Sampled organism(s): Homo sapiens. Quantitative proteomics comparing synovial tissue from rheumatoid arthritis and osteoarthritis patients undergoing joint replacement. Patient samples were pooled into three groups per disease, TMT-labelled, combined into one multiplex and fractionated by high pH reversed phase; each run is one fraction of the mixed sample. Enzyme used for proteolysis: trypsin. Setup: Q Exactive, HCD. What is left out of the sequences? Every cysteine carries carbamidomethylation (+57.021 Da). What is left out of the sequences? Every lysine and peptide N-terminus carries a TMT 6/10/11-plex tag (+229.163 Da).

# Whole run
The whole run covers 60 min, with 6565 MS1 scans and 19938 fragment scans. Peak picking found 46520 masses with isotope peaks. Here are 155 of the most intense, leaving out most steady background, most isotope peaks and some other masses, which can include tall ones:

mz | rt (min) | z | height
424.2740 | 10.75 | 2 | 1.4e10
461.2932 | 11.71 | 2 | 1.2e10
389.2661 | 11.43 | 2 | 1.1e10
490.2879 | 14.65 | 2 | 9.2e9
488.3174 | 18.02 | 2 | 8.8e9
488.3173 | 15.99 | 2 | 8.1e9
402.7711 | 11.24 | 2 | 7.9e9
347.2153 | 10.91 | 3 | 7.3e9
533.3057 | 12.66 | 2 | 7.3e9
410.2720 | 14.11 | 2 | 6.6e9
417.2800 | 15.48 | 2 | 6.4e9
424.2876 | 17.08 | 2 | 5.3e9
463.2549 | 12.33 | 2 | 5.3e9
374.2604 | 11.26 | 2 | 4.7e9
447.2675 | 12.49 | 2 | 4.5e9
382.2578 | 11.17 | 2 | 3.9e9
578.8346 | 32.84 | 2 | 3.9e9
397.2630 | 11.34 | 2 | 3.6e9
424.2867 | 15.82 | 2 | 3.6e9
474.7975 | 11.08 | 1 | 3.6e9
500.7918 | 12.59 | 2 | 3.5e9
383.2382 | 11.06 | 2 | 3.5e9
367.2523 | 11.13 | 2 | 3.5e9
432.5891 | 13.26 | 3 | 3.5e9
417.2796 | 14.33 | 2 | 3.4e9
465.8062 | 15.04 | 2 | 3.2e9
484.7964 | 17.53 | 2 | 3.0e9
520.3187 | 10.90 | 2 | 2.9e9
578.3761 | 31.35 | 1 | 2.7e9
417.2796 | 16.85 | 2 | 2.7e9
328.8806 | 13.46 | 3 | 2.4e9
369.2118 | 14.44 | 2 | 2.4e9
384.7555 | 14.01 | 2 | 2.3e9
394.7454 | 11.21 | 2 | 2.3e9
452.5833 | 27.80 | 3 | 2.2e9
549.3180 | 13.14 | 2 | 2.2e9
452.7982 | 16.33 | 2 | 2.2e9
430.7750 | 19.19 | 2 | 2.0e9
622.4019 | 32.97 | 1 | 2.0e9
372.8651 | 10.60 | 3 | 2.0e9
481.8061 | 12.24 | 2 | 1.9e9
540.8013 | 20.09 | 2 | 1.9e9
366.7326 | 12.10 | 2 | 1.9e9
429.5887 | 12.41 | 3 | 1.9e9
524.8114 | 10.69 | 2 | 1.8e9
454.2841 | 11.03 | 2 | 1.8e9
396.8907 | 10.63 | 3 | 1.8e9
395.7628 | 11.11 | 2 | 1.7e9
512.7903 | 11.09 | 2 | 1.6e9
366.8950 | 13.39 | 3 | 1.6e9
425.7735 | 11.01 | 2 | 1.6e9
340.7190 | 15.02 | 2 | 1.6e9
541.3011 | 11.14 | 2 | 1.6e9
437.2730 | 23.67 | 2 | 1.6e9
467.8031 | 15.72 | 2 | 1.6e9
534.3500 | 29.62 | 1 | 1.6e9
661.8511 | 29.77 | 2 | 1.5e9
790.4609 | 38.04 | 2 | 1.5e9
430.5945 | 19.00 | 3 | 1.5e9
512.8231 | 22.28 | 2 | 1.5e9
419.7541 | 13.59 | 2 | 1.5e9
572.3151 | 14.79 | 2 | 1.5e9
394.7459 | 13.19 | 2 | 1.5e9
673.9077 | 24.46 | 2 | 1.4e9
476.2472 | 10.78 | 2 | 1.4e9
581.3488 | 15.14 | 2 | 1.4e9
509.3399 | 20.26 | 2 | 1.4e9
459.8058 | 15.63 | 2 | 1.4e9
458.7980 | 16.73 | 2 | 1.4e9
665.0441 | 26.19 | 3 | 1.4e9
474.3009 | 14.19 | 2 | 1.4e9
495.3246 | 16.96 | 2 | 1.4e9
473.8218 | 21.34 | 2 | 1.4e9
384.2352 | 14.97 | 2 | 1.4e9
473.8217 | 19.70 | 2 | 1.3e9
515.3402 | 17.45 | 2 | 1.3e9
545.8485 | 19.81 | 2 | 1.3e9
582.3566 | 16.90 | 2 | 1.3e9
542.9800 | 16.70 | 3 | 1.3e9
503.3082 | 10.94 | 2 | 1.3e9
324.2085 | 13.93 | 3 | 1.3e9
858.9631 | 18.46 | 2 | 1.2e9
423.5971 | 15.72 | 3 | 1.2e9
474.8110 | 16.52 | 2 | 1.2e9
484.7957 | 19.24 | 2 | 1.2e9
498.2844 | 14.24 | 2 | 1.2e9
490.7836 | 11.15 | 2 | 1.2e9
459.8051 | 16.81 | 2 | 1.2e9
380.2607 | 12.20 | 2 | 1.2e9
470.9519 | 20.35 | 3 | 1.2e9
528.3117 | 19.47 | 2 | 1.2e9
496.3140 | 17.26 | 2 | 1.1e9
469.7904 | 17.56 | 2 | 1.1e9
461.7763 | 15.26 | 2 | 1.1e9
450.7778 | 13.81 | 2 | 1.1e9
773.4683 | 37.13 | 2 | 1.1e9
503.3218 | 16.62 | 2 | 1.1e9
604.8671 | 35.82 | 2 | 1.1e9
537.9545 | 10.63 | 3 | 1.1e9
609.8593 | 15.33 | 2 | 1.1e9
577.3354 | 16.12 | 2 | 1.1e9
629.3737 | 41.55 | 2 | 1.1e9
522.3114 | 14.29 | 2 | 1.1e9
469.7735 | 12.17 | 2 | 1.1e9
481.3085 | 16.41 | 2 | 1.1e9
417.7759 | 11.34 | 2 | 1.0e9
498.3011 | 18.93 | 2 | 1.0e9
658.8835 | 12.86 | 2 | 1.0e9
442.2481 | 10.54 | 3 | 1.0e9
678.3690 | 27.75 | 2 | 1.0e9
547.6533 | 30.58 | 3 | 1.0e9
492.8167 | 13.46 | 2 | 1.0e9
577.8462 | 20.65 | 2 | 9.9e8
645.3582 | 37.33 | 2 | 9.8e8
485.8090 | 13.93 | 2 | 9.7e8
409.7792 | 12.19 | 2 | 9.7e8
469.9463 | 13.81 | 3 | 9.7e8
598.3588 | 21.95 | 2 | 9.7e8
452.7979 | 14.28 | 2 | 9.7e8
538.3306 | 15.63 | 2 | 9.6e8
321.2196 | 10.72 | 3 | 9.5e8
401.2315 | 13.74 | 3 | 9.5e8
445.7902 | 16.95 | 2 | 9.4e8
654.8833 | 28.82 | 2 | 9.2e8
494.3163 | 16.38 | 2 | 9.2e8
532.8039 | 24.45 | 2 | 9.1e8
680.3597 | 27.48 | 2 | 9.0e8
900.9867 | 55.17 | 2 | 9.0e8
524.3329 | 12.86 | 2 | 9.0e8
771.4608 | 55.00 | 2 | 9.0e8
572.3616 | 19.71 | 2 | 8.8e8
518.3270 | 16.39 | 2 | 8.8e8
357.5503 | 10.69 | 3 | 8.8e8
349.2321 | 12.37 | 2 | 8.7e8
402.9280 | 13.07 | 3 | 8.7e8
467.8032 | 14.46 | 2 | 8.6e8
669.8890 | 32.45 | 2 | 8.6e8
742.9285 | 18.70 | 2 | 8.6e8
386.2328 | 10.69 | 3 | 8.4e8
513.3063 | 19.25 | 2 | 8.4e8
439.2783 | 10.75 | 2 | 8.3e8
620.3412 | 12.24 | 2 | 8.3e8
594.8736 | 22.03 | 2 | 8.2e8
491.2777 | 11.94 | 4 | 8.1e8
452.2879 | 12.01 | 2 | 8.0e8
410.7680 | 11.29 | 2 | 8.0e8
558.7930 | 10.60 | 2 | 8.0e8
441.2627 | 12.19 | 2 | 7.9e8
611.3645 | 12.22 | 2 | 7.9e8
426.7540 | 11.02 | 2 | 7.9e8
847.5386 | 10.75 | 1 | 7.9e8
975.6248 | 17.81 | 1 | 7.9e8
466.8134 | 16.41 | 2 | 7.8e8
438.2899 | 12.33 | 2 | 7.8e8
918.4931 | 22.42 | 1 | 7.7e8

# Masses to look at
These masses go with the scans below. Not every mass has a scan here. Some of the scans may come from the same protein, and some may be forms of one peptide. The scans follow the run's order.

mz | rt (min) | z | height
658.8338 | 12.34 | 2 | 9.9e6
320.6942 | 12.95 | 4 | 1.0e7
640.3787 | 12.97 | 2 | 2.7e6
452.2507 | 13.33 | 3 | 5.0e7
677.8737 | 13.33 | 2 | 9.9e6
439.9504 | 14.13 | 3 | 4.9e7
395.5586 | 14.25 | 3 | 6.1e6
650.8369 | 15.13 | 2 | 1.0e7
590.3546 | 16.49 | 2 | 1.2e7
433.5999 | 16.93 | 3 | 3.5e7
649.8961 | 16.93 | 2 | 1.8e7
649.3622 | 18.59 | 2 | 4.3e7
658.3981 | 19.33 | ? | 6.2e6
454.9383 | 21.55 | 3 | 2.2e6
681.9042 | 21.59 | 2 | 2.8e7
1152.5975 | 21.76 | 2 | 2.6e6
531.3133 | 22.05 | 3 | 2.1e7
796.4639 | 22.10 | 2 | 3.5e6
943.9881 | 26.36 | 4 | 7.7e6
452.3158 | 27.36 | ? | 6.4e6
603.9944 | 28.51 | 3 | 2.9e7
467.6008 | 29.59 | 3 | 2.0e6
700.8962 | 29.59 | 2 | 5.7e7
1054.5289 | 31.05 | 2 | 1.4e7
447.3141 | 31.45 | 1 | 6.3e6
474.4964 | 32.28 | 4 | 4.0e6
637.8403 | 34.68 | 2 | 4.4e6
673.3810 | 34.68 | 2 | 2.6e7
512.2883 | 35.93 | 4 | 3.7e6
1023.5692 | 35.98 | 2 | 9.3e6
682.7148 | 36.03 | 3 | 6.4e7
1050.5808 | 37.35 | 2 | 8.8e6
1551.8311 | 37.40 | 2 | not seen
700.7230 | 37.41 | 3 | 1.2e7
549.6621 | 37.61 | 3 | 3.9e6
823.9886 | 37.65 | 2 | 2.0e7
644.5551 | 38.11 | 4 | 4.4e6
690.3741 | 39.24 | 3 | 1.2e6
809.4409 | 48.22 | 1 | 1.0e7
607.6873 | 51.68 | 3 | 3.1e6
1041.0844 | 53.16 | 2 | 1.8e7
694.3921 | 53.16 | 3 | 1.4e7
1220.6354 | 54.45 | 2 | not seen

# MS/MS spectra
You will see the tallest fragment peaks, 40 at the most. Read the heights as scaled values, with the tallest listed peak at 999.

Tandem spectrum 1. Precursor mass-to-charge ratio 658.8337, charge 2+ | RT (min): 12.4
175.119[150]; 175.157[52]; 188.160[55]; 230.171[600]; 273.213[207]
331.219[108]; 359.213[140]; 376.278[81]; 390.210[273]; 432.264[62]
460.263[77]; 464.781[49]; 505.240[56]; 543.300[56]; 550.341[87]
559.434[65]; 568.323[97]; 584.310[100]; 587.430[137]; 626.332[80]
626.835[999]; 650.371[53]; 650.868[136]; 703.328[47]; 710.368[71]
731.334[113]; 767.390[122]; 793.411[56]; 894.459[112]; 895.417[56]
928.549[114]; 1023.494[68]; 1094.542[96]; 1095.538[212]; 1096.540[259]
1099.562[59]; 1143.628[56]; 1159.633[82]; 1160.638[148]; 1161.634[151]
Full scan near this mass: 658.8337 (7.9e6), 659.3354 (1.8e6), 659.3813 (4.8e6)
Sequences that fit:
- ETM(+15.99)CSSK | 90%
Ions assigned:
- y1, 376.278
- y3, 550.341
- y4, 710.368
- b1, 359.213
- b2, 460.263
- y5-64, 793.411
- y6-64, 894.459
- b3-64, 543.300
- b4-64, 703.328
- a1, 331.219
- a2, 432.264
- precursor-64^2, 626.835
- whole tag, 230.171

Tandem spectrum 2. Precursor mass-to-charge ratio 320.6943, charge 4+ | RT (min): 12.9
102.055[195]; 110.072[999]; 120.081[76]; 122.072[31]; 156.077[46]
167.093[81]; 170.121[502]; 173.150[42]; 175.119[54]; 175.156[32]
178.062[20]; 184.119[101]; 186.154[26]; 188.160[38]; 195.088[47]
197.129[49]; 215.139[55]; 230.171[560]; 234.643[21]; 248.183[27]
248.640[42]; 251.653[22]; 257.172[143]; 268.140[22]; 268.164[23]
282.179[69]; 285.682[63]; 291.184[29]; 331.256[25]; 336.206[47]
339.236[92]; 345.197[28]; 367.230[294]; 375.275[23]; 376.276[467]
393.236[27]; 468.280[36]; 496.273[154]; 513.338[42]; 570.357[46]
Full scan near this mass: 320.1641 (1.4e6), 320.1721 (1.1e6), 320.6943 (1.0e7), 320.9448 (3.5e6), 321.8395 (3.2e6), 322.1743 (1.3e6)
Sequences that fit:
- HELTGHK | 99%
Ions assigned:
- y1, 376.276
- y2, 513.338
- y2^2, 257.172
- y3, 570.357
- y3^2, 285.682
- y4^2, 336.206
- b1, 367.230
- b1^2, 184.119
- b2, 496.273
- b2^2, 248.640
- a1, 339.236
- a2, 468.280
- int(GH-28), 167.093
- int(GH), 195.088
- int(LT-18), 197.129
- int(LT), 215.139
- Imm-E, 102.055
- Imm-H, 110.072
- whole tag, 230.171

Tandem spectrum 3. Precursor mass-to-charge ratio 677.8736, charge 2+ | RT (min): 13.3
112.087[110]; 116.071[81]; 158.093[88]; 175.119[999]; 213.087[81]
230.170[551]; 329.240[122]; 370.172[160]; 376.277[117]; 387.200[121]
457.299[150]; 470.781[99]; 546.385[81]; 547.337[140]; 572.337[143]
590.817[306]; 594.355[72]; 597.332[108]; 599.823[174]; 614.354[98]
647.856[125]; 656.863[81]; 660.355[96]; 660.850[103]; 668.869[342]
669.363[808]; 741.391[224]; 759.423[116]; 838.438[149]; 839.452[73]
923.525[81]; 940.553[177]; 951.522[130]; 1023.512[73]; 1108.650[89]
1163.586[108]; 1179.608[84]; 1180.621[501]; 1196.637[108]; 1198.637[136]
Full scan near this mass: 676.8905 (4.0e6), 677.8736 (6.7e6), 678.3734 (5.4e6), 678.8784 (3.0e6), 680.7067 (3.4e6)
Sequences that fit:
- NNRPSGIPDR | 90%
Ions assigned:
- y1, 175.119
- y3, 387.200
- y7, 741.391
- b3, 614.354
- b9, 1180.621
- b9^2, 590.817
- y1-17, 158.093
- y3-17, 370.172
- b3-17, 597.332
- b6-17, 838.438
- b7-17, 951.522
- precursor-18^2, 668.869
- precursor-17^2, 669.363
- int(PD), 213.087
- Imm-R-17, 112.087
- whole tag, 230.170

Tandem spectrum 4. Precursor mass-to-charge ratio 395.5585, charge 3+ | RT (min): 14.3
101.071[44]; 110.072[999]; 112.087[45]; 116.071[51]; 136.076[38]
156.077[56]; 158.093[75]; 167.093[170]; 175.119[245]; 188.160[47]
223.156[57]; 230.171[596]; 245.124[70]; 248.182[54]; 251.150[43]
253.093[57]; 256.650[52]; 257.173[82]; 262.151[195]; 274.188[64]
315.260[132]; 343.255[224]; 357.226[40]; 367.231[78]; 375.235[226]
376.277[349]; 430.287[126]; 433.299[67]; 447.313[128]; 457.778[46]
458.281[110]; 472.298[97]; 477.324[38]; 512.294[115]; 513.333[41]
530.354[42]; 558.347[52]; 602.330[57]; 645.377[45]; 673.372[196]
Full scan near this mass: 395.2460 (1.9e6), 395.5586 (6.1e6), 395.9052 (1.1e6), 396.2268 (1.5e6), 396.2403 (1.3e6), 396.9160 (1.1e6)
Sequences that fit:
- LSQN(+0.98)HISR | 98%
Ions assigned:
- y1, 175.119
- y2, 262.151
- y3, 375.235
- y4, 512.294
- y4^2, 256.650
- b1, 343.255
- b2, 430.287
- b3, 558.347
- b4, 673.372
- y1-17, 158.093
- y2-17, 245.124
- y3-18, 357.226
- a1, 315.260
- a3, 530.354
- a4, 645.377
- int(HI-28), 223.156
- int(HI), 251.150
- int(N(+0.98)H), 253.093
- Imm-Q, 101.071
- Imm-H, 110.072
- Imm-R-17, 112.087
- whole tag, 230.171

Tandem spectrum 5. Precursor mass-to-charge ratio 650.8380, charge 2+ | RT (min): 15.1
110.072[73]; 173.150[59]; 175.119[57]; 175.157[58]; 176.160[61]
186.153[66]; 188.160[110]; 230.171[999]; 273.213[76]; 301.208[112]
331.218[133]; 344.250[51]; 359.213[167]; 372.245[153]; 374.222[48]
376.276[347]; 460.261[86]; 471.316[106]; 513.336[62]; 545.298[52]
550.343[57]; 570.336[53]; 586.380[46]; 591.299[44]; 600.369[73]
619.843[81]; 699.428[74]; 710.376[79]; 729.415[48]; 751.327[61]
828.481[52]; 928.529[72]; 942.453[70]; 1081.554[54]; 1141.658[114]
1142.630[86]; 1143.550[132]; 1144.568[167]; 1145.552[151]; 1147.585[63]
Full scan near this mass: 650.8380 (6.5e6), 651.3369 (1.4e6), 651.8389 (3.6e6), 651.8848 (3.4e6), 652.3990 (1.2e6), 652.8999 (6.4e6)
Compared with scan 1, the neutral mass is about 15.99 Da lighter. Shared peaks include that scan's b1, b2, y1, y3 and y4.
Sequences that fit:
- ETMCSSK | 99%
Ions assigned:
- y1, 376.276
- y3, 550.343
- y4, 710.376
- y6, 942.453
- b1, 359.213
- b2, 460.261
- b3, 591.299
- b4, 751.327
- a1, 331.218
- whole tag, 230.171
Further peaks fit a co-eluting peptide: AAVVESHK (2+, m/z 649.90): b2 372.245, b3 471.316, y2 513.336, y3 600.369, b5 699.428, y4 729.415, y5 828.481

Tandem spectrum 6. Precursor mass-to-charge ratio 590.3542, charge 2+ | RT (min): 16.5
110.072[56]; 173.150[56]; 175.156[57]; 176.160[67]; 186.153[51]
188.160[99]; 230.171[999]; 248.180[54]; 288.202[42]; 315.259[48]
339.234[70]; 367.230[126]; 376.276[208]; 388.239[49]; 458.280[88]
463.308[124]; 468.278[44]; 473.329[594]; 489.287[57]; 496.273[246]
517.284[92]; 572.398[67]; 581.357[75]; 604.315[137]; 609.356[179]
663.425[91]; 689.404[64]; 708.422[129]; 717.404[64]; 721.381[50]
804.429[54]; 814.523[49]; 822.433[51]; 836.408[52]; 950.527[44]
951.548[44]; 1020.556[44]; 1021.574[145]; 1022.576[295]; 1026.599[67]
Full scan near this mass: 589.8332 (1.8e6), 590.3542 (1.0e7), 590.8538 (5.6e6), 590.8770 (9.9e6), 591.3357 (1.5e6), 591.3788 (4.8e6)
Sequences that fit:
- GTESISK | 98%
Ions assigned:
- y1, 376.276
- y2, 463.308
- y4, 663.425
- b2, 388.239
- b3, 517.284
- b4, 604.315
- b5, 717.404
- b6, 804.429
- a3, 489.287
- a5, 689.404
- whole tag, 230.171

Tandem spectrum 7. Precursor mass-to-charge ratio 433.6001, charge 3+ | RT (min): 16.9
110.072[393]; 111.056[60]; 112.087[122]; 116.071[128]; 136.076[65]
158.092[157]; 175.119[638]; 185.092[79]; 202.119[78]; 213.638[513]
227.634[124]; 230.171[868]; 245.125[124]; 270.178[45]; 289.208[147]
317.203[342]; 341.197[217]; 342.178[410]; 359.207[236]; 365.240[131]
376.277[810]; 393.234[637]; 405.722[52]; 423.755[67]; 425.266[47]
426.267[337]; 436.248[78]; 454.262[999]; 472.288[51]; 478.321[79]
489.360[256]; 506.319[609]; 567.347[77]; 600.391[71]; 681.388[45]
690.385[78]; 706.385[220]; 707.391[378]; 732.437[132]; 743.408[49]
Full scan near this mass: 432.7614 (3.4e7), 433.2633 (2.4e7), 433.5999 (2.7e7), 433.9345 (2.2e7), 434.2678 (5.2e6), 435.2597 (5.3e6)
Sequences that fit:
- SHLNEIK | 99%
Ions assigned:
- y1, 376.277
- y2, 489.360
- b1, 317.203
- b2, 454.262
- b2^2, 227.634
- b3, 567.347
- b4, 681.388
- b4^2, 341.197
- b5^2, 405.722
- y3-18, 600.391
- b2-18, 436.248
- a1, 289.208
- a2, 426.267
- Imm-H, 110.072
- whole tag, 230.171

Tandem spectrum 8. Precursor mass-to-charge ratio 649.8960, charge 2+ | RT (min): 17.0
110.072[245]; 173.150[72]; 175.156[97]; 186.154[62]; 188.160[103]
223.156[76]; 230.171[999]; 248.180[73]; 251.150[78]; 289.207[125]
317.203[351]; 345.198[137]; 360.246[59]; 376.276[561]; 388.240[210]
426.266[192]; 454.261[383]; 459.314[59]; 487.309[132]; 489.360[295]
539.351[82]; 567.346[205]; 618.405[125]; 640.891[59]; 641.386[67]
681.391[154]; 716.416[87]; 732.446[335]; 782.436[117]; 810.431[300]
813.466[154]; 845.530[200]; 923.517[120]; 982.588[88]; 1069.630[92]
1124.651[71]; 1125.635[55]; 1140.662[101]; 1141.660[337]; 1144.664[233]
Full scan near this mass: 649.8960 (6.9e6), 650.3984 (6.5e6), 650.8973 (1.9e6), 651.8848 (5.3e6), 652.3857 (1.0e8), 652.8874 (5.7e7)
The same neutral mass as scan 7, in a different charge state and at about the same time. The peaks in common include scan 7's b1, b2, b3, b4, y1 and y2.
Sequences that fit:
- SHLNEIK | 99%
Ions assigned:
- y1, 376.276
- y2, 489.360
- y3, 618.405
- y4, 732.446
- y5, 845.530
- y6, 982.588
- b1, 317.203
- b2, 454.261
- b3, 567.346
- b4, 681.391
- b5, 810.431
- b6, 923.517
- a1, 289.207
- a2, 426.266
- a3, 539.351
- a5, 782.436
- precursor-18^2, 640.891
- precursor-17^2, 641.386
- int(HL-28), 223.156
- int(HL), 251.150
- Imm-H, 110.072
- whole tag, 230.171

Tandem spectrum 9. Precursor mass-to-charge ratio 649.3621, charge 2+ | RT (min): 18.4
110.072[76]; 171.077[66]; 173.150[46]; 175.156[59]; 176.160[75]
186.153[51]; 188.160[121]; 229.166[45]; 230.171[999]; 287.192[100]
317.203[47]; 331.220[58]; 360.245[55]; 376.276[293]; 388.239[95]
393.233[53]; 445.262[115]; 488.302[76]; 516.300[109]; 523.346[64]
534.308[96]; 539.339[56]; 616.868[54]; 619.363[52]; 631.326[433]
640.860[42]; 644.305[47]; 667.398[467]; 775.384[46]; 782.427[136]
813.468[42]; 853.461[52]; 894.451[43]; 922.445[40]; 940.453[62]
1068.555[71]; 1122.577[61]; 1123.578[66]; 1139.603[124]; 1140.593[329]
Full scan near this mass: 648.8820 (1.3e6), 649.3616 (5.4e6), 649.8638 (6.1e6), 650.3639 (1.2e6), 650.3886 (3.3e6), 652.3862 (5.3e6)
Sequences that fit:
- TNFSNEK | 90%
Ions assigned:
- y1, 376.276
- y3, 619.363
- y5, 853.461
- b1, 331.220
- b2, 445.262
- b6, 922.445
- a6, 894.451
- whole tag, 230.171

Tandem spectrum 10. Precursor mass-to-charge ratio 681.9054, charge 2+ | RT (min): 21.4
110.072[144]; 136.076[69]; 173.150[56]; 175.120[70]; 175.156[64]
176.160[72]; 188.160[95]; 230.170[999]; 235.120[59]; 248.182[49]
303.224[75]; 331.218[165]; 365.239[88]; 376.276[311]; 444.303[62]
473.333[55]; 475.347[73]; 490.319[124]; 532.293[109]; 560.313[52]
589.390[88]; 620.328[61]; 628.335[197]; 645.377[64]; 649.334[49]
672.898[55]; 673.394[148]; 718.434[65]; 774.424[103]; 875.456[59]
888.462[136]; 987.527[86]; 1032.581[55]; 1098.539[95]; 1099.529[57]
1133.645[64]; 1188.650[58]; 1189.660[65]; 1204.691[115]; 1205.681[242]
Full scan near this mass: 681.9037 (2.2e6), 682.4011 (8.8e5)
Sequences that fit:
- TSNLENVK | 99%
Ions assigned:
- y1, 376.276
- y2, 475.347
- y3, 589.390
- y4, 718.434
- y7, 1032.581
- b1, 331.218
- b3, 532.293
- b4, 645.377
- b5, 774.424
- b6, 888.462
- b7, 987.527
- a1, 303.224
- precursor-18^2, 672.898
- precursor-17^2, 673.394
- whole tag, 230.170

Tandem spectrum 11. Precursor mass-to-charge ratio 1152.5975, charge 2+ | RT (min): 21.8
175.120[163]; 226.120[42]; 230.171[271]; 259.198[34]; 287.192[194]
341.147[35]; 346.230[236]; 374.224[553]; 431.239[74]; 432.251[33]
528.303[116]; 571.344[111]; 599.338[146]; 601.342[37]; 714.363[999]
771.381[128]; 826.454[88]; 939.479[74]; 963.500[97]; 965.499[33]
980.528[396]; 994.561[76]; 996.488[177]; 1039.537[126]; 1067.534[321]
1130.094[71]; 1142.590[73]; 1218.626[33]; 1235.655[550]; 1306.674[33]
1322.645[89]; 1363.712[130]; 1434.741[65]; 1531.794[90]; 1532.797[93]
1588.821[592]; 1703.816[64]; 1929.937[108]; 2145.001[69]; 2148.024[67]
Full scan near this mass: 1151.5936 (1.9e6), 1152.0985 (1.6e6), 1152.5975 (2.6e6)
Sequences that fit: unassigned

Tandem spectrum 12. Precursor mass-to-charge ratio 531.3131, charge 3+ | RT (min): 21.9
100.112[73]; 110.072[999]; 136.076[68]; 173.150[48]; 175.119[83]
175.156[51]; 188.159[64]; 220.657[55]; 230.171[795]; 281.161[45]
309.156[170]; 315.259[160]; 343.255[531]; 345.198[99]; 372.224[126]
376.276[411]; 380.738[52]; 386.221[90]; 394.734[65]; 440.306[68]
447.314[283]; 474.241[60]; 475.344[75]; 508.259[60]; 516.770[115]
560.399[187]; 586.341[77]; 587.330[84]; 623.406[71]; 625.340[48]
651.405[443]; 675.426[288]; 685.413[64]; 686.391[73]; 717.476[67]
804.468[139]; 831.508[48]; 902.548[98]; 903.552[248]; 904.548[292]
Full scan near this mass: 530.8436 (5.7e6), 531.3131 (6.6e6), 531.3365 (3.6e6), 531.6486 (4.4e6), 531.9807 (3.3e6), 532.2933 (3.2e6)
Sequences that fit:
- LPPNHEDLAK | 99%
Ions assigned:
- y1, 376.276
- y2, 447.314
- y3, 560.399
- y4, 675.426
- y5, 804.468
- y9^2, 625.340
- b1, 343.255
- b2, 440.306
- b4, 651.405
- b5^2, 394.734
- b7^2, 516.770
- b5-17^2, 386.221
- b7-17^2, 508.259
- a1, 315.259
- a4, 623.406
- int(PPN), 309.156
- Imm-H, 110.072
- whole tag, 230.171

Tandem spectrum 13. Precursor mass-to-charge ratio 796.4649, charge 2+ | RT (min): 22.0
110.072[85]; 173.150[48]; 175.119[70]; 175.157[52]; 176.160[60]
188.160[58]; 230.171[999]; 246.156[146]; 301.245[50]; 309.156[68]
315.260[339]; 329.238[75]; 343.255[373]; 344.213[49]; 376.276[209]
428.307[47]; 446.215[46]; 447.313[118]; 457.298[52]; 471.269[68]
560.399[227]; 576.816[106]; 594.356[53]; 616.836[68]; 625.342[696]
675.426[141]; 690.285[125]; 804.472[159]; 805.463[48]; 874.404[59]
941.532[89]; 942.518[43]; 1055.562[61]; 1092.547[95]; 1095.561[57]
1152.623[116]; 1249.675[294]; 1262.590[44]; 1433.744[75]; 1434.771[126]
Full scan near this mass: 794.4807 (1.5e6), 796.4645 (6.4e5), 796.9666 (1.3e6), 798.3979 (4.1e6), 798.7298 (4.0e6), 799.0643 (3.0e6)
The same neutral mass as scan 12, at another charge and at about the same time. The peaks in common include that scan's b1, y1, y2, y3, y4, y5 and y9^2.
Sequences that fit:
- LPPNHEDLAK | 99%
Ions assigned:
- y1, 376.276
- y2, 447.313
- y3, 560.399
- y4, 675.426
- y5, 804.472
- y6, 941.532
- y6^2, 471.269
- y7, 1055.562
- y8, 1152.623
- y8^2, 576.816
- y9, 1249.675
- y9^2, 625.342
- b1, 343.255
- a1, 315.260
- int(PPN), 309.156
- int(PPNH), 446.215
- int(PPNHED), 690.285
- Imm-H, 110.072
- whole tag, 230.171

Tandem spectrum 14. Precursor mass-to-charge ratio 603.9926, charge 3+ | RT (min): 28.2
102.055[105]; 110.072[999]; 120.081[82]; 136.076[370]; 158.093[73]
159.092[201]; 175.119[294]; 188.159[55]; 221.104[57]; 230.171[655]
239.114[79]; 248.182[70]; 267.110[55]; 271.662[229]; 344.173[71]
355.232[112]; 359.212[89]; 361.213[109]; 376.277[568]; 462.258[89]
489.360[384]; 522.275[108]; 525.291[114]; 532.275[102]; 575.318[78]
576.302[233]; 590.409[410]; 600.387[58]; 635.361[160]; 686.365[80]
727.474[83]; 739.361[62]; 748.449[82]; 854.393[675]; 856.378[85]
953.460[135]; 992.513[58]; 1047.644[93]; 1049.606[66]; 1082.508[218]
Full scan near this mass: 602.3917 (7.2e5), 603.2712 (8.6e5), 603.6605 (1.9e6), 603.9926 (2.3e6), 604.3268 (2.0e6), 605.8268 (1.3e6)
Sequences that fit:
- MTNYDVEHTIK as its M+1 isotope | 90%
Ions assigned:
- y1, 376.277
- y2, 489.360
- y3, 590.409
- y4, 727.474
- b1, 361.213
- b2, 462.258
- b3, 576.302
- b4, 739.361
- b5, 854.393
- b6, 953.460
- b7, 1082.508
- y4-18^2, 355.232
- int(HT-18), 221.104
- int(HT), 239.114
- int(EH), 267.110
- Imm-E, 102.055
- Imm-H, 110.072
- Imm-Y, 136.076
- whole tag, 230.171

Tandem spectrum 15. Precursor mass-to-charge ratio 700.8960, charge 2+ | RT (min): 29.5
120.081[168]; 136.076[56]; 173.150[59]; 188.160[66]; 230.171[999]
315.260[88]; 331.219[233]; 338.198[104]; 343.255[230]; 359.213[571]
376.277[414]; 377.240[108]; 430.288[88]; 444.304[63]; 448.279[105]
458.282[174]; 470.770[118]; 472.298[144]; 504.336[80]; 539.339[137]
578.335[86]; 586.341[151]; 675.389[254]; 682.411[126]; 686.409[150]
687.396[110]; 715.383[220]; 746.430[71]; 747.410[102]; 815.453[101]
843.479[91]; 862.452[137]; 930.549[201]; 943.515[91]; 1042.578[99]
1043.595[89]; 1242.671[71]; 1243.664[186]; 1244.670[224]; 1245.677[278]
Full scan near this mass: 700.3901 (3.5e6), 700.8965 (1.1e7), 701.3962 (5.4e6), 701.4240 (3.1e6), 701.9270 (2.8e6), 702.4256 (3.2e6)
Sequences that fit:
- EVQEFYK | 99%
Ions assigned:
- y1, 376.277
- y2, 539.339
- y3, 686.409
- y4, 815.453
- y5, 943.515
- y6, 1042.578
- b1, 359.213
- b2, 458.282
- b3, 586.341
- b4, 715.383
- b5, 862.452
- a1, 331.219
- a2, 430.288
- Imm-F, 120.081
- Imm-Y, 136.076
- whole tag, 230.171

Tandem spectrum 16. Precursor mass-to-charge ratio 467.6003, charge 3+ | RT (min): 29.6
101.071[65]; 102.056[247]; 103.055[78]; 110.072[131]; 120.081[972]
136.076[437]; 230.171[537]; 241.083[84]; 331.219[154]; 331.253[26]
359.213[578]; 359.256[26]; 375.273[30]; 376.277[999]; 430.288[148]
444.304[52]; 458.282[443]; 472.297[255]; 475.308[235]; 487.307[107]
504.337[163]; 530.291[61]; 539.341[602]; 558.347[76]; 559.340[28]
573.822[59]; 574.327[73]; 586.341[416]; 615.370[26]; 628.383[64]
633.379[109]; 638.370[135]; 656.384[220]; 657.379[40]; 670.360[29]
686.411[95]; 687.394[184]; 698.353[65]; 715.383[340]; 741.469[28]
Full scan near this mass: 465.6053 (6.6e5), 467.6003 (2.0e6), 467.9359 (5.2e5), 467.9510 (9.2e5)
The same neutral mass as scan 15, in a different charge state and at about the same time. The peaks in common include that scan's b1, b2, b3, b4, y1, y2 and y3.
Sequences that fit:
- EVQEFYK | 99%
Ions assigned:
- y1, 376.277
- y2, 539.341
- y3, 686.411
- b1, 359.213
- b2, 458.282
- b3, 586.341
- b4, 715.383
- b4-17, 698.353
- a1, 331.219
- a2, 430.288
- a3, 558.347
- a4, 687.394
- Imm-Q, 101.071
- Imm-E, 102.056
- Imm-F, 120.081
- Imm-Y, 136.076
- whole tag, 230.171

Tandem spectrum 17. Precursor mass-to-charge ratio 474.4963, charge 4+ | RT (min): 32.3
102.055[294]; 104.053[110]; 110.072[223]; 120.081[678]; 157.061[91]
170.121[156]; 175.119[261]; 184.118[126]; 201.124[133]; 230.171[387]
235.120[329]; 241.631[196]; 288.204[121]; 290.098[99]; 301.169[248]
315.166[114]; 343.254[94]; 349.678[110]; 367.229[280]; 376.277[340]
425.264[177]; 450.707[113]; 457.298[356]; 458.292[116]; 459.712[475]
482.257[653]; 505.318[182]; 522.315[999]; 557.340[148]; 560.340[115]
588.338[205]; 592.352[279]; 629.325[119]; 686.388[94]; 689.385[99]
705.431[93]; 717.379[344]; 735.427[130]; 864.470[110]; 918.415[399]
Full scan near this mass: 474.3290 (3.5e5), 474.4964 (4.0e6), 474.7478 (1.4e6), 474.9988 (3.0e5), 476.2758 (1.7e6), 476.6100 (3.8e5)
Sequences that fit:
- HDFSSDLENVPHLR | 99%
Ions assigned:
- y1, 175.119
- y2, 288.204
- y3, 425.264
- y4, 522.315
- y6, 735.427
- y7, 864.470
- b1, 367.229
- b1^2, 184.118
- b2, 482.257
- b2^2, 241.631
- b3, 629.325
- b3^2, 315.166
- b6, 918.415
- b6^2, 459.712
- b4-18^2, 349.678
- b6-18^2, 450.707
- int(PH), 235.120
- int(SSD), 290.098
- Imm-E, 102.055
- Imm-H, 110.072
- Imm-F, 120.081
- whole tag, 230.171

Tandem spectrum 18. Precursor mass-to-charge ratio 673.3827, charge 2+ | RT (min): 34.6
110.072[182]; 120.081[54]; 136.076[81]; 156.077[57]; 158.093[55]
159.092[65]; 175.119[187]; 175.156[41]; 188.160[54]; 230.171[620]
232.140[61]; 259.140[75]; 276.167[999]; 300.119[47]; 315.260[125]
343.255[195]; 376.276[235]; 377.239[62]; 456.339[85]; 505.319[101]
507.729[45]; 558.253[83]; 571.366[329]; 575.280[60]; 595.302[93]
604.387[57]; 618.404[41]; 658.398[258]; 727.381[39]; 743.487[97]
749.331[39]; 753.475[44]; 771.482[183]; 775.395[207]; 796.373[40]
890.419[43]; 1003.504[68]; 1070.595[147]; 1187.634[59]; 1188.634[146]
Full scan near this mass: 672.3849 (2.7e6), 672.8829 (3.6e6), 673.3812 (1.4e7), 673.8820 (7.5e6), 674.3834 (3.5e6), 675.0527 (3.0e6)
Sequences that fit:
- LLDSLPSDTR | 99%
Ions assigned:
- y1, 175.119
- y2, 276.167
- y5, 575.280
- y7, 775.395
- y8, 890.419
- y9, 1003.504
- b1, 343.255
- b2, 456.339
- b3, 571.366
- b4, 658.398
- b5, 771.482
- b8, 1070.595
- y1-17, 158.093
- y2-17, 259.140
- y5-17, 558.253
- b5-18, 753.475
- a1, 315.260
- a5, 743.487
- int(PSD), 300.119
- whole tag, 230.171

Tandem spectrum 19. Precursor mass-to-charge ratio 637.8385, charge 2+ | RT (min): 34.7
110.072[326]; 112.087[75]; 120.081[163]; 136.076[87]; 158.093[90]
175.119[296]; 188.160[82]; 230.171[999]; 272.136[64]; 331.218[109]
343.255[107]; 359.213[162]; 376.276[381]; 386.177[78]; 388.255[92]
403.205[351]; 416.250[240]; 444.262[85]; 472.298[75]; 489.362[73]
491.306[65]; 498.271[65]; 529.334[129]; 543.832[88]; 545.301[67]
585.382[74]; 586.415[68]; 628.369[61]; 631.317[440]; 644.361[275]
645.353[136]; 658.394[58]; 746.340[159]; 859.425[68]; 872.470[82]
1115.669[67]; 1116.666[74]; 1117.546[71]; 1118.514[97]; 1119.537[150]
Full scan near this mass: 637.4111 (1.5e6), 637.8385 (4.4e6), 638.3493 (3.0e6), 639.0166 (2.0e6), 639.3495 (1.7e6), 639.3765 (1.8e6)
Sequences that fit:
- WIN(+0.98)LDNNR | 99%
Ions assigned:
- y1, 175.119
- y3, 403.205
- y5, 631.317
- y6, 746.340
- y7, 859.425
- b1, 416.250
- b2, 529.334
- b3, 644.361
- b5, 872.470
- y1-17, 158.093
- y2-17, 272.136
- y3-17, 386.177
- a1, 388.255
- Imm-R-17, 112.087
- whole tag, 230.171

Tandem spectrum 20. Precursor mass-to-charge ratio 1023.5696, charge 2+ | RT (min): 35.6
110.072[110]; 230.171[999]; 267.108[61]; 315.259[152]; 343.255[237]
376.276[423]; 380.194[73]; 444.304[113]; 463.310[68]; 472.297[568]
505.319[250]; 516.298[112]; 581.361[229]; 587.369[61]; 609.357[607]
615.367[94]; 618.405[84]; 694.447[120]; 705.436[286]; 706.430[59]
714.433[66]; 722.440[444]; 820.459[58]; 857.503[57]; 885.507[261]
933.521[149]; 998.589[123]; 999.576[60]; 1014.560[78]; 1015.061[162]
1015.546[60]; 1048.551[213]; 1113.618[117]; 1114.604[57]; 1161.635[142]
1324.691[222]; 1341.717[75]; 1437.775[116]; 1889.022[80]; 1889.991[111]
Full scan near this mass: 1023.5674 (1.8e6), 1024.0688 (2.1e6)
Sequences that fit:
- LEHLYLN(+0.98)NNSIEK | 95%
Ions assigned:
- y1, 376.276
- y2, 505.319
- y3, 618.405
- y4, 705.436
- y6, 933.521
- y7, 1048.551
- y8, 1161.635
- y9, 1324.691
- y10, 1437.775
- b1, 343.255
- b2, 472.297
- b3, 609.357
- b4, 722.440
- b5, 885.507
- b6, 998.589
- b7, 1113.618
- a1, 315.259
- a2, 444.304
- a3, 581.361
- a4, 694.447
- precursor-18^2, 1014.560
- precursor-17^2, 1015.061
- int(EH), 267.108
- int(EHL), 380.194
- Imm-H, 110.072
- whole tag, 230.171

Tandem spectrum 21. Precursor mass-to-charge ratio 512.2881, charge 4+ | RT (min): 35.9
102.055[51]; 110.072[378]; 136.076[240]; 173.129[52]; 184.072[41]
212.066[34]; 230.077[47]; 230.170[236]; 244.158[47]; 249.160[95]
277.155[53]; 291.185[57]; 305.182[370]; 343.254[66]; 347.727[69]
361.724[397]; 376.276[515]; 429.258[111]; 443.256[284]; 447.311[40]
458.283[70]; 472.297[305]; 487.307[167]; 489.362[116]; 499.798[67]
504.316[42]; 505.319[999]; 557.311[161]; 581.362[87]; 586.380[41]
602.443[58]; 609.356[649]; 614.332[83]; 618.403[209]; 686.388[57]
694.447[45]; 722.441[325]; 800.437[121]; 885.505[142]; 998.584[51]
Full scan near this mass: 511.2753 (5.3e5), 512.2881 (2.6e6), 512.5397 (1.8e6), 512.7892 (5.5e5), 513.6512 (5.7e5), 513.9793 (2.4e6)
The same neutral mass as scan 20, in a different charge state and at about the same time. Shared peaks include that scan's b2, b3, b4, b5, b6, y1, y2 and y3.
Sequences that fit:
- LEHLYLN(+0.98)NNSIEK | 85%
- LEHLYLNN(+0.98)NSIEK | 10%
The site of the modification is ambiguous.
Ions assigned, assuming the first:
- y1, 376.276
- y2, 505.319
- y3, 618.403
- b1, 343.254
- b2, 472.297
- b3, 609.356
- b3^2, 305.182
- b4, 722.441
- b4^2, 361.724
- b5, 885.505
- b5^2, 443.256
- b6, 998.584
- b6^2, 499.798
- b7^2, 557.311
- b8^2, 614.332
- y2-18, 487.307
- y2-18^2, 244.158
- a3, 581.362
- a4, 694.447
- int(N(+0.98)N), 230.077
- int(LY-28), 249.160
- int(LY), 277.155
- Imm-E, 102.055
- Imm-H, 110.072
- Imm-Y, 136.076
- whole tag, 230.170

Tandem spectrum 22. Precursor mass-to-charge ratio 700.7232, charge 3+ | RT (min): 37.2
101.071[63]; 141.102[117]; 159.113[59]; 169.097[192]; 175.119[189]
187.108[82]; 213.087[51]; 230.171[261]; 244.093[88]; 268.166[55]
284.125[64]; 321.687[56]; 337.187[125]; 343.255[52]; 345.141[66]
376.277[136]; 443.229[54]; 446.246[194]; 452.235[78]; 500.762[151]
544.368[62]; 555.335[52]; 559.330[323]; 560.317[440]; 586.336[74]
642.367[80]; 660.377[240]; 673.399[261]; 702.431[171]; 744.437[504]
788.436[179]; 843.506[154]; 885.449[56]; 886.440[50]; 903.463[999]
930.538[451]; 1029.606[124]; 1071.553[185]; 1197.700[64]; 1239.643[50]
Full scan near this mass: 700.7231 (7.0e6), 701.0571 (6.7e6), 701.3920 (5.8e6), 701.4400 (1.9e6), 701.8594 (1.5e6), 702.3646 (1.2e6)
Sequences that fit:
- SELTQDPAVSVALGQTVR | 99%
Ions assigned:
- y1, 175.119
- y5, 560.317
- y6, 673.399
- y7, 744.437
- y8, 843.506
- y9, 930.538
- y10, 1029.606
- y12, 1197.700
- b2, 446.246
- b3, 559.330
- b4, 660.377
- b5, 788.436
- b6, 903.463
- b8, 1071.553
- b4-18, 642.367
- b6-18, 885.449
- b6-17, 886.440
- b10-18, 1239.643
- int(PA-28), 141.102
- int(VS-28), 159.113
- int(PA), 169.097
- int(VS), 187.108
- int(DP), 213.087
- int(QD), 244.093
- int(PAV), 268.166
- int(DPA), 284.125
- int(TQD), 345.141
- Imm-Q, 101.071
- whole tag, 230.171

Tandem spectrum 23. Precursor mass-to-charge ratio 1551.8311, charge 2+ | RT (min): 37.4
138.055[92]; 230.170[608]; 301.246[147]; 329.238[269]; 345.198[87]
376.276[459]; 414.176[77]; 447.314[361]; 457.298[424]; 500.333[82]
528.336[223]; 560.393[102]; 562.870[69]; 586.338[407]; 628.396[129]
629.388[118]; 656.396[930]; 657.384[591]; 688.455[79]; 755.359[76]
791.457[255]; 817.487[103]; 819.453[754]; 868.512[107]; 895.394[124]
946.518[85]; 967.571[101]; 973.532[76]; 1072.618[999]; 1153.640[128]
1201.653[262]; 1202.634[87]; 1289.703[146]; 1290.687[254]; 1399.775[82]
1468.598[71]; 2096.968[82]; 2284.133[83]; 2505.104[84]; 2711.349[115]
Sequences that fit:
- VQAQYPGVCINNEVVEPSAEQIAK as its M+1 isotope | 95%
Ions assigned:
- y1, 376.276
- y2, 447.314
- y3, 560.393
- y4, 688.455
- y5, 817.487
- y9, 1201.653
- y11, 1399.775
- b1, 329.238
- b2, 457.298
- b3, 528.336
- b4, 656.396
- b5, 819.453
- b7, 973.532
- b8, 1072.618
- a1, 301.246
- a3, 500.333
- a4, 628.396
- a5, 791.457
- whole tag, 230.170

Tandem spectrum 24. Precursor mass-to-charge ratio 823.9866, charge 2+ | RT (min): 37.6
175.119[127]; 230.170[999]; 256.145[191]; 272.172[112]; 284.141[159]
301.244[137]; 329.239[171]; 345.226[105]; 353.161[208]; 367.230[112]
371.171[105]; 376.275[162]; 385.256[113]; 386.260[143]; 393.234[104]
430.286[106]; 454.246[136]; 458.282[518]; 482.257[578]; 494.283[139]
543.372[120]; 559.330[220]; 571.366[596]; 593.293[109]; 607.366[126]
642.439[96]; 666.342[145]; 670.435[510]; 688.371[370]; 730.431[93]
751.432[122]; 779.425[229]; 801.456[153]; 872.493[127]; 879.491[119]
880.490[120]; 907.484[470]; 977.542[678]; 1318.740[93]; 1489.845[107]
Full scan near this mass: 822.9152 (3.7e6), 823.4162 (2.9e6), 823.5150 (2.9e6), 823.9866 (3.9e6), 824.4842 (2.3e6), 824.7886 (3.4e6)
Sequences that fit:
- VELVPPTPAEIPR | 99%
Ions assigned:
- y1, 175.119
- y2, 272.172
- y3, 385.256
- y8, 880.490
- y9, 977.542
- y12, 1318.740
- b1, 329.239
- b2, 458.282
- b3, 571.366
- b4, 670.435
- a1, 301.244
- a2, 430.286
- a3, 543.372
- a4, 642.439
- int(PPTPAE), 593.293
- whole tag, 230.170

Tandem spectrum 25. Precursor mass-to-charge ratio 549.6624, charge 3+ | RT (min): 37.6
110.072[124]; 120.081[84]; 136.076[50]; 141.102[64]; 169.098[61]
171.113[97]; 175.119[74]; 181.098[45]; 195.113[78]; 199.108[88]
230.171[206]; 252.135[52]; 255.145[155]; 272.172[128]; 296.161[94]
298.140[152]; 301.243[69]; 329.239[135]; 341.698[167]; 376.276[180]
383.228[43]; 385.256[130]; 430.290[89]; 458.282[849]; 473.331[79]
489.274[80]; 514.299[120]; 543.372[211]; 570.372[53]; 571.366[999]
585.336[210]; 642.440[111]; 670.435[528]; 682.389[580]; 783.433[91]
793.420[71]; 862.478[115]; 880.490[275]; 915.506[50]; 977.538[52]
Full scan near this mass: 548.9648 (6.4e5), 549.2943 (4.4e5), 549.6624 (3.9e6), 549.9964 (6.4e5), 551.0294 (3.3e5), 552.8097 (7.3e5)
Same neutral mass as scan 24, in a different charge state and at about the same time. Recurring here: that scan's b2, b3, b4, y1, y2, y3, y8 and y9.
Sequences that fit:
- VELVPPTPAEIPR | 99%
Ions assigned:
- y1, 175.119
- y2, 272.172
- y3, 385.256
- y4, 514.299
- y5, 585.336
- y6, 682.389
- y6^2, 341.698
- y7, 783.433
- y8, 880.490
- y9, 977.538
- y9^2, 489.274
- b1, 329.239
- b2, 458.282
- b3, 571.366
- b4, 670.435
- y2-17, 255.145
- y8-18, 862.478
- a1, 301.243
- a2, 430.290
- a3, 543.372
- a4, 642.440
- int(PA-28), 141.102
- int(PA), 169.098
- int(PT-28), 171.113
- int(PT-18), 181.098
- int(PP), 195.113
- int(PT), 199.108
- int(PPT), 296.161
- int(PAE), 298.140
- whole tag, 230.171

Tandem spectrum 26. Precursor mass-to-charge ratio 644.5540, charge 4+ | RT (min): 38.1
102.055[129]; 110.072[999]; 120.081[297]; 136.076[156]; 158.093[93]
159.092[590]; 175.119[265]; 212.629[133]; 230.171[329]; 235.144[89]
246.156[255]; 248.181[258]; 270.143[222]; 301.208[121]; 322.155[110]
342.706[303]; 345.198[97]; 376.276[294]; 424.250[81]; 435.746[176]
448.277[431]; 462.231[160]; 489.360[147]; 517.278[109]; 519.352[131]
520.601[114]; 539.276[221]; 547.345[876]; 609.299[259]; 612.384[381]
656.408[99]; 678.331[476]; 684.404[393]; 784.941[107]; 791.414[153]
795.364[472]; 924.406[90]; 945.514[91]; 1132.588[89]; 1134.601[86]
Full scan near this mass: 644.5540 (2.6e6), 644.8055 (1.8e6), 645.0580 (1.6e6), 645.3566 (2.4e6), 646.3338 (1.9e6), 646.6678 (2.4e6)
Sequences that fit:
- AFVHWYVGEGM(+15.99)EEGEFSEAR | 99%
Ions assigned:
- y1, 175.119
- y2, 246.156
- y4, 462.231
- y5, 609.299
- y7, 795.364
- y8, 924.406
- b1, 301.208
- b2, 448.277
- b3, 547.345
- b4, 684.404
- b4^2, 342.706
- b5^2, 435.746
- b6^2, 517.278
- y1-17, 158.093
- a3, 519.352
- a4, 656.408
- Imm-E, 102.055
- Imm-H, 110.072
- Imm-F, 120.081
- Imm-Y, 136.076
- Imm-W, 159.092
- whole tag, 230.171
Further peaks fit a co-eluting peptide: DFADIPNLR (2+, m/z 645.36): y5 612.384, b4 678.331, b5 791.414, y8 945.514

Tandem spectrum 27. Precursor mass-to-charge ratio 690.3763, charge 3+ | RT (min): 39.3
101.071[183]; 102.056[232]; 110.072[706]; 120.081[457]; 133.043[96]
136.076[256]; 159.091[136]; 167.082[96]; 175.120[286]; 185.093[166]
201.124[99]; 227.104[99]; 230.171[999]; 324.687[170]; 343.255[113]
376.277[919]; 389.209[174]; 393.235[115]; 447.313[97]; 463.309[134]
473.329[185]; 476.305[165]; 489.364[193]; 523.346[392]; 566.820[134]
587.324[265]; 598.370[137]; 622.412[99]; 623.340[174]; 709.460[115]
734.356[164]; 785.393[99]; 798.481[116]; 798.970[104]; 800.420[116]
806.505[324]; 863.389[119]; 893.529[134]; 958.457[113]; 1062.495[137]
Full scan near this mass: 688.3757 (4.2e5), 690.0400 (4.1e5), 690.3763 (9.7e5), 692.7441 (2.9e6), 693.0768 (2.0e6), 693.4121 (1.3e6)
Sequences that fit:
- LEDM(+15.99)EQALSPSVFK as its M+1 isotope | 99%
Ions assigned:
- y1, 376.277
- y2, 523.346
- y3, 622.412
- y5, 806.505
- y6, 893.529
- b1, 343.255
- b3, 587.324
- b4, 734.356
- b5, 863.389
- b7, 1062.495
- Imm-Q, 101.071
- Imm-E, 102.056
- Imm-F, 120.081
- whole tag, 230.171

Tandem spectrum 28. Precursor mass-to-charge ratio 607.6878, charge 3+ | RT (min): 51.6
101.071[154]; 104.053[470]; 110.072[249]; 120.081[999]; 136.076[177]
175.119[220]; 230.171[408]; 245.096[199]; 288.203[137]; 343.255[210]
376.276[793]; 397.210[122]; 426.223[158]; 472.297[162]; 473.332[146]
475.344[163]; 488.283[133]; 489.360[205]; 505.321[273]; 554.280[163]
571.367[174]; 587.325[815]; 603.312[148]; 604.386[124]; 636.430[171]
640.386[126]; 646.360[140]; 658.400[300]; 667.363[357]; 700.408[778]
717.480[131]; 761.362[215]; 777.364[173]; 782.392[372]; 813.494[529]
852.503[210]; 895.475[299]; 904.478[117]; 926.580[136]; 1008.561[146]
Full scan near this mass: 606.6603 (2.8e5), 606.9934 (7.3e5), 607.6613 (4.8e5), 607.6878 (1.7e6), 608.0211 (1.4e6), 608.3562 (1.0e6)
Sequences that fit:
- LEN(+0.98)LLLLDLQHNR | 99%
Ions assigned:
- y1, 175.119
- y3, 426.223
- y4, 554.280
- y5, 667.363
- y6, 782.392
- y7, 895.475
- y8, 1008.561
- b1, 343.255
- b2, 472.297
- b3, 587.325
- b4, 700.408
- b5, 813.494
- b6, 926.580
- Imm-Q, 101.071
- Imm-H, 110.072
- whole tag, 230.171

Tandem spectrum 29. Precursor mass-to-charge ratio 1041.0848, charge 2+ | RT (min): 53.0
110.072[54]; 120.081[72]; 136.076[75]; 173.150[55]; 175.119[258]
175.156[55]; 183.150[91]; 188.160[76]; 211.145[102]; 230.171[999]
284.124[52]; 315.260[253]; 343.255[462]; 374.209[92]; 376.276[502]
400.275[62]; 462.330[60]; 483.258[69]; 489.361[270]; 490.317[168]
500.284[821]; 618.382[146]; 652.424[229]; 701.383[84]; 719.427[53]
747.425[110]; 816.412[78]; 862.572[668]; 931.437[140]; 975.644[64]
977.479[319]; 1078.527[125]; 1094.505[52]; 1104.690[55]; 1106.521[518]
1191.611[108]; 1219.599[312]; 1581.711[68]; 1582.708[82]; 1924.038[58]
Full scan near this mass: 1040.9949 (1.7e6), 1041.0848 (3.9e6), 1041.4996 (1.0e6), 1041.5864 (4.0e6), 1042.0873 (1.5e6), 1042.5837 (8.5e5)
Sequences that fit:
- LFQEDDEIPLYLK | 99%
Ions assigned:
- y1, 376.276
- y2, 489.361
- y3, 652.424
- y6, 975.644
- y7, 1104.690
- b1, 343.255
- b3, 618.382
- b4, 747.425
- b6, 977.479
- b7, 1106.521
- b8, 1219.599
- a1, 315.260
- a2, 462.330
- a4, 719.427
- a7, 1078.527
- a8, 1191.611
- int(IP-28), 183.150
- int(IP), 211.145
- int(PLY), 374.209
- Imm-F, 120.081
- Imm-Y, 136.076
- whole tag, 230.171

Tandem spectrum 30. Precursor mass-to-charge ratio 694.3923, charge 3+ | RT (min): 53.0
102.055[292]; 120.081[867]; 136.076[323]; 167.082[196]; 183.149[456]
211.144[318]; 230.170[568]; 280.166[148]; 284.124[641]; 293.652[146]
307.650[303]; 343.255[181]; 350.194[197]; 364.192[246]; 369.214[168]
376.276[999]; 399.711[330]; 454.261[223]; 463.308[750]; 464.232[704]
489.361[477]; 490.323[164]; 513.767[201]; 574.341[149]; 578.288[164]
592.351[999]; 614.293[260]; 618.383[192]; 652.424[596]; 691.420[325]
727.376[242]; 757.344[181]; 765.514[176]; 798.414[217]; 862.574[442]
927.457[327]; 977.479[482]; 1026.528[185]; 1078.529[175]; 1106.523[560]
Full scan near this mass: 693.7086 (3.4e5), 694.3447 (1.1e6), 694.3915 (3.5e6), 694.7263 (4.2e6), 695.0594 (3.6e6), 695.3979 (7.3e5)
The same neutral mass as scan 29, in a different charge state and at about the same time. Shared peaks include that scan's b1, b3, b6, b7, y1, y2 and y3.
Sequences that fit:
- LFQEDDEIPLYLK | 99%
Ions assigned:
- y1, 376.276
- y2, 489.361
- y3, 652.424
- y4, 765.514
- b1, 343.255
- b2, 490.323
- b3, 618.383
- b6, 977.479
- b7, 1106.523
- a7, 1078.529
- Imm-E, 102.055
- Imm-F, 120.081
- Imm-Y, 136.076
- whole tag, 230.170

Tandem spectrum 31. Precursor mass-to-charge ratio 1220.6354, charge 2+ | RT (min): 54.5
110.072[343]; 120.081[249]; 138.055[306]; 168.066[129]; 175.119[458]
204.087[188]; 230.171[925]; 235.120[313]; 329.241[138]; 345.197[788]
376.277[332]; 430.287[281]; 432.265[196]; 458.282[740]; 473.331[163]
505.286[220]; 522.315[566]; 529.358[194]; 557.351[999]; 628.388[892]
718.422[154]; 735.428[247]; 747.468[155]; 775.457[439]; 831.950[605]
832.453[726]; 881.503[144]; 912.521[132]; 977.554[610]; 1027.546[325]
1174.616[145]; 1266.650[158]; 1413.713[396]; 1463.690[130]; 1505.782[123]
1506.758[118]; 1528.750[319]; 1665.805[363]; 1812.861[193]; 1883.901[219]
Against scan 17, this peptide measures about 545.30 Da heavier. Shared peaks include scan 17's y1, y4 and y6. Shifted by that mass: scan 17's b1 to 912.521 (b6 here), b2 to 1027.546 (b7 here), b3 to 1174.616 (b8 here).
Sequences that fit:
- DLVAFHDFSSDLENVPHLR | 99%
Ions assigned:
- y1, 175.119
- y4, 522.315
- y6, 735.428
- y8, 977.554
- y11, 1266.650
- y12, 1413.713
- y13, 1528.750
- y14, 1665.805
- y15, 1812.861
- y16, 1883.901
- b1, 345.197
- b2, 458.282
- b3, 557.351
- b4, 628.388
- b5, 775.457
- b6, 912.521
- b7, 1027.546
- b8, 1174.616
- y4-17, 505.286
- a2, 430.287
- a3, 529.358
- int(PH), 235.120
- Imm-H, 110.072
- Imm-F, 120.081
- whole tag, 230.171

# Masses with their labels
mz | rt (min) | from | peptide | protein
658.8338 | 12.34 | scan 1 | ETM(+15.99)CSSK | MYO1C
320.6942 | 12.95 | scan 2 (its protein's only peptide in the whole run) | HELTGHK | PRKAA1 (rests on one peptide)
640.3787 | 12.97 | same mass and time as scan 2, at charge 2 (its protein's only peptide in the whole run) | HELTGHK | PRKAA1 (rests on one peptide)
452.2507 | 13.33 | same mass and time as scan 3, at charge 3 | NNRPSGIPDR | IGLV3-19
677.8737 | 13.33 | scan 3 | NNRPSGIPDR | IGLV3-19
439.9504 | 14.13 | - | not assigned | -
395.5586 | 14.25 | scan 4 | LSQN(+0.98)HISR | PRELP
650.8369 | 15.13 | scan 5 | ETMCSSK | MYO1C
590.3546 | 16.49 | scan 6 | GTESISK | FKBP3
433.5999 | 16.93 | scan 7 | SHLNEIK | CPA3
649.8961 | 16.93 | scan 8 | SHLNEIK | CPA3
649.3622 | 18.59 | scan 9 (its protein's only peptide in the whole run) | TNFSNEK | ACYP2 (rests on one peptide)
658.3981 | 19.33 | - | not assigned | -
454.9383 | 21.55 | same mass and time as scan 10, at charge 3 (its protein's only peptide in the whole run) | TSNLENVK | HNMT (rests on one peptide)
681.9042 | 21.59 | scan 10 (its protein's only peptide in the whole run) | TSNLENVK | HNMT (rests on one peptide)
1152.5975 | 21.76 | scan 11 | not assigned | -
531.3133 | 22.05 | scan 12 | LPPNHEDLAK | CPA3
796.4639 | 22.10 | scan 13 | LPPNHEDLAK | CPA3
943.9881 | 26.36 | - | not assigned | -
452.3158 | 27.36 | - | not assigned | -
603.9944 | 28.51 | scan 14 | MTNYDVEHTIK as its M+1 isotope | ANXA6
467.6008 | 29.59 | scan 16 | EVQEFYK | CD9
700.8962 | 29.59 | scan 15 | EVQEFYK | CD9
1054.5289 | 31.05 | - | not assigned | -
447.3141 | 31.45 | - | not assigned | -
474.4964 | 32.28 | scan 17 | HDFSSDLENVPHLR | PRELP
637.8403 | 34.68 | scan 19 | WIN(+0.98)LDNNR | PRELP
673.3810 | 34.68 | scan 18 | LLDSLPSDTR | SERPING1
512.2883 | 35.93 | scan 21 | LEHLYLN(+0.98)NNSIEK (site uncertain) | PRELP
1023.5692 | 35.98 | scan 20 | LEHLYLN(+0.98)NNSIEK | PRELP
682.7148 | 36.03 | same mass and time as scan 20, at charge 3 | LEHLYLN(+0.98)NNSIEK | PRELP
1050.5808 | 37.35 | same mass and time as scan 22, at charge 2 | SELTQDPAVSVALGQTVR | IGLV3-19
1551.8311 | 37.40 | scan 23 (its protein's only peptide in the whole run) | VQAQYPGVCINNEVVEPSAEQIAK as its M+1 isotope | HNMT (rests on one peptide)
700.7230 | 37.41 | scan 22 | SELTQDPAVSVALGQTVR | IGLV3-19
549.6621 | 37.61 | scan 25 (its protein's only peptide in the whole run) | VELVPPTPAEIPR | ATP5MG (or a close relative) (rests on one peptide)
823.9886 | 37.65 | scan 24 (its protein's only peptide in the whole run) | VELVPPTPAEIPR | ATP5MG (or a close relative) (rests on one peptide)
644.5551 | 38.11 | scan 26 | AFVHWYVGEGM(+15.99)EEGEFSEAR | TUBA1A (or a close relative)
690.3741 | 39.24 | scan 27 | LEDM(+15.99)EQALSPSVFK as its M+1 isotope | SERPING1
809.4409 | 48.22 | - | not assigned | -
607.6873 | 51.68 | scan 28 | LEN(+0.98)LLLLDLQHNR | PRELP
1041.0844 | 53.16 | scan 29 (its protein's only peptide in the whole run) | LFQEDDEIPLYLK | COX7A2 (rests on one peptide)
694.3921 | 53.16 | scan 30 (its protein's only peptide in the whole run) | LFQEDDEIPLYLK | COX7A2 (rests on one peptide)
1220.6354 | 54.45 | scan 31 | DLVAFHDFSSDLENVPHLR | PRELP

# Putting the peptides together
- Scans 3 and 22: 2 peptides of Immunoglobulin lambda variable 3-19 (IGLV3-19, P01714). These scans cover residues 21-38 and 70-79 of its 112 residues.
- Scans 4, 17, 19, 20, 21, 28 and 31: 6 peptides of Prolargin (PRELP, P51888). These scans cover residues 130-137, 178-185, 194-206, 313-325 and 335-353 of its 382 residues.
- Scans 7, 8, 12 and 13: 2 peptides of Mast cell carboxypeptidase A (CPA3, P15088). These scans cover residues 292-298 and 320-329 of its 417 residues.
- Scans 10 and 23: 2 peptides of Histamine N-methyltransferase (HNMT, P50135). These scans cover residues 74-97 and 105-112 of its 292 residues.
- Scans 18 and 27: 2 peptides of Plasma protease C1 inhibitor (SERPING1, P05155). These scans cover residues 277-286 and 367-380 of its 500 residues.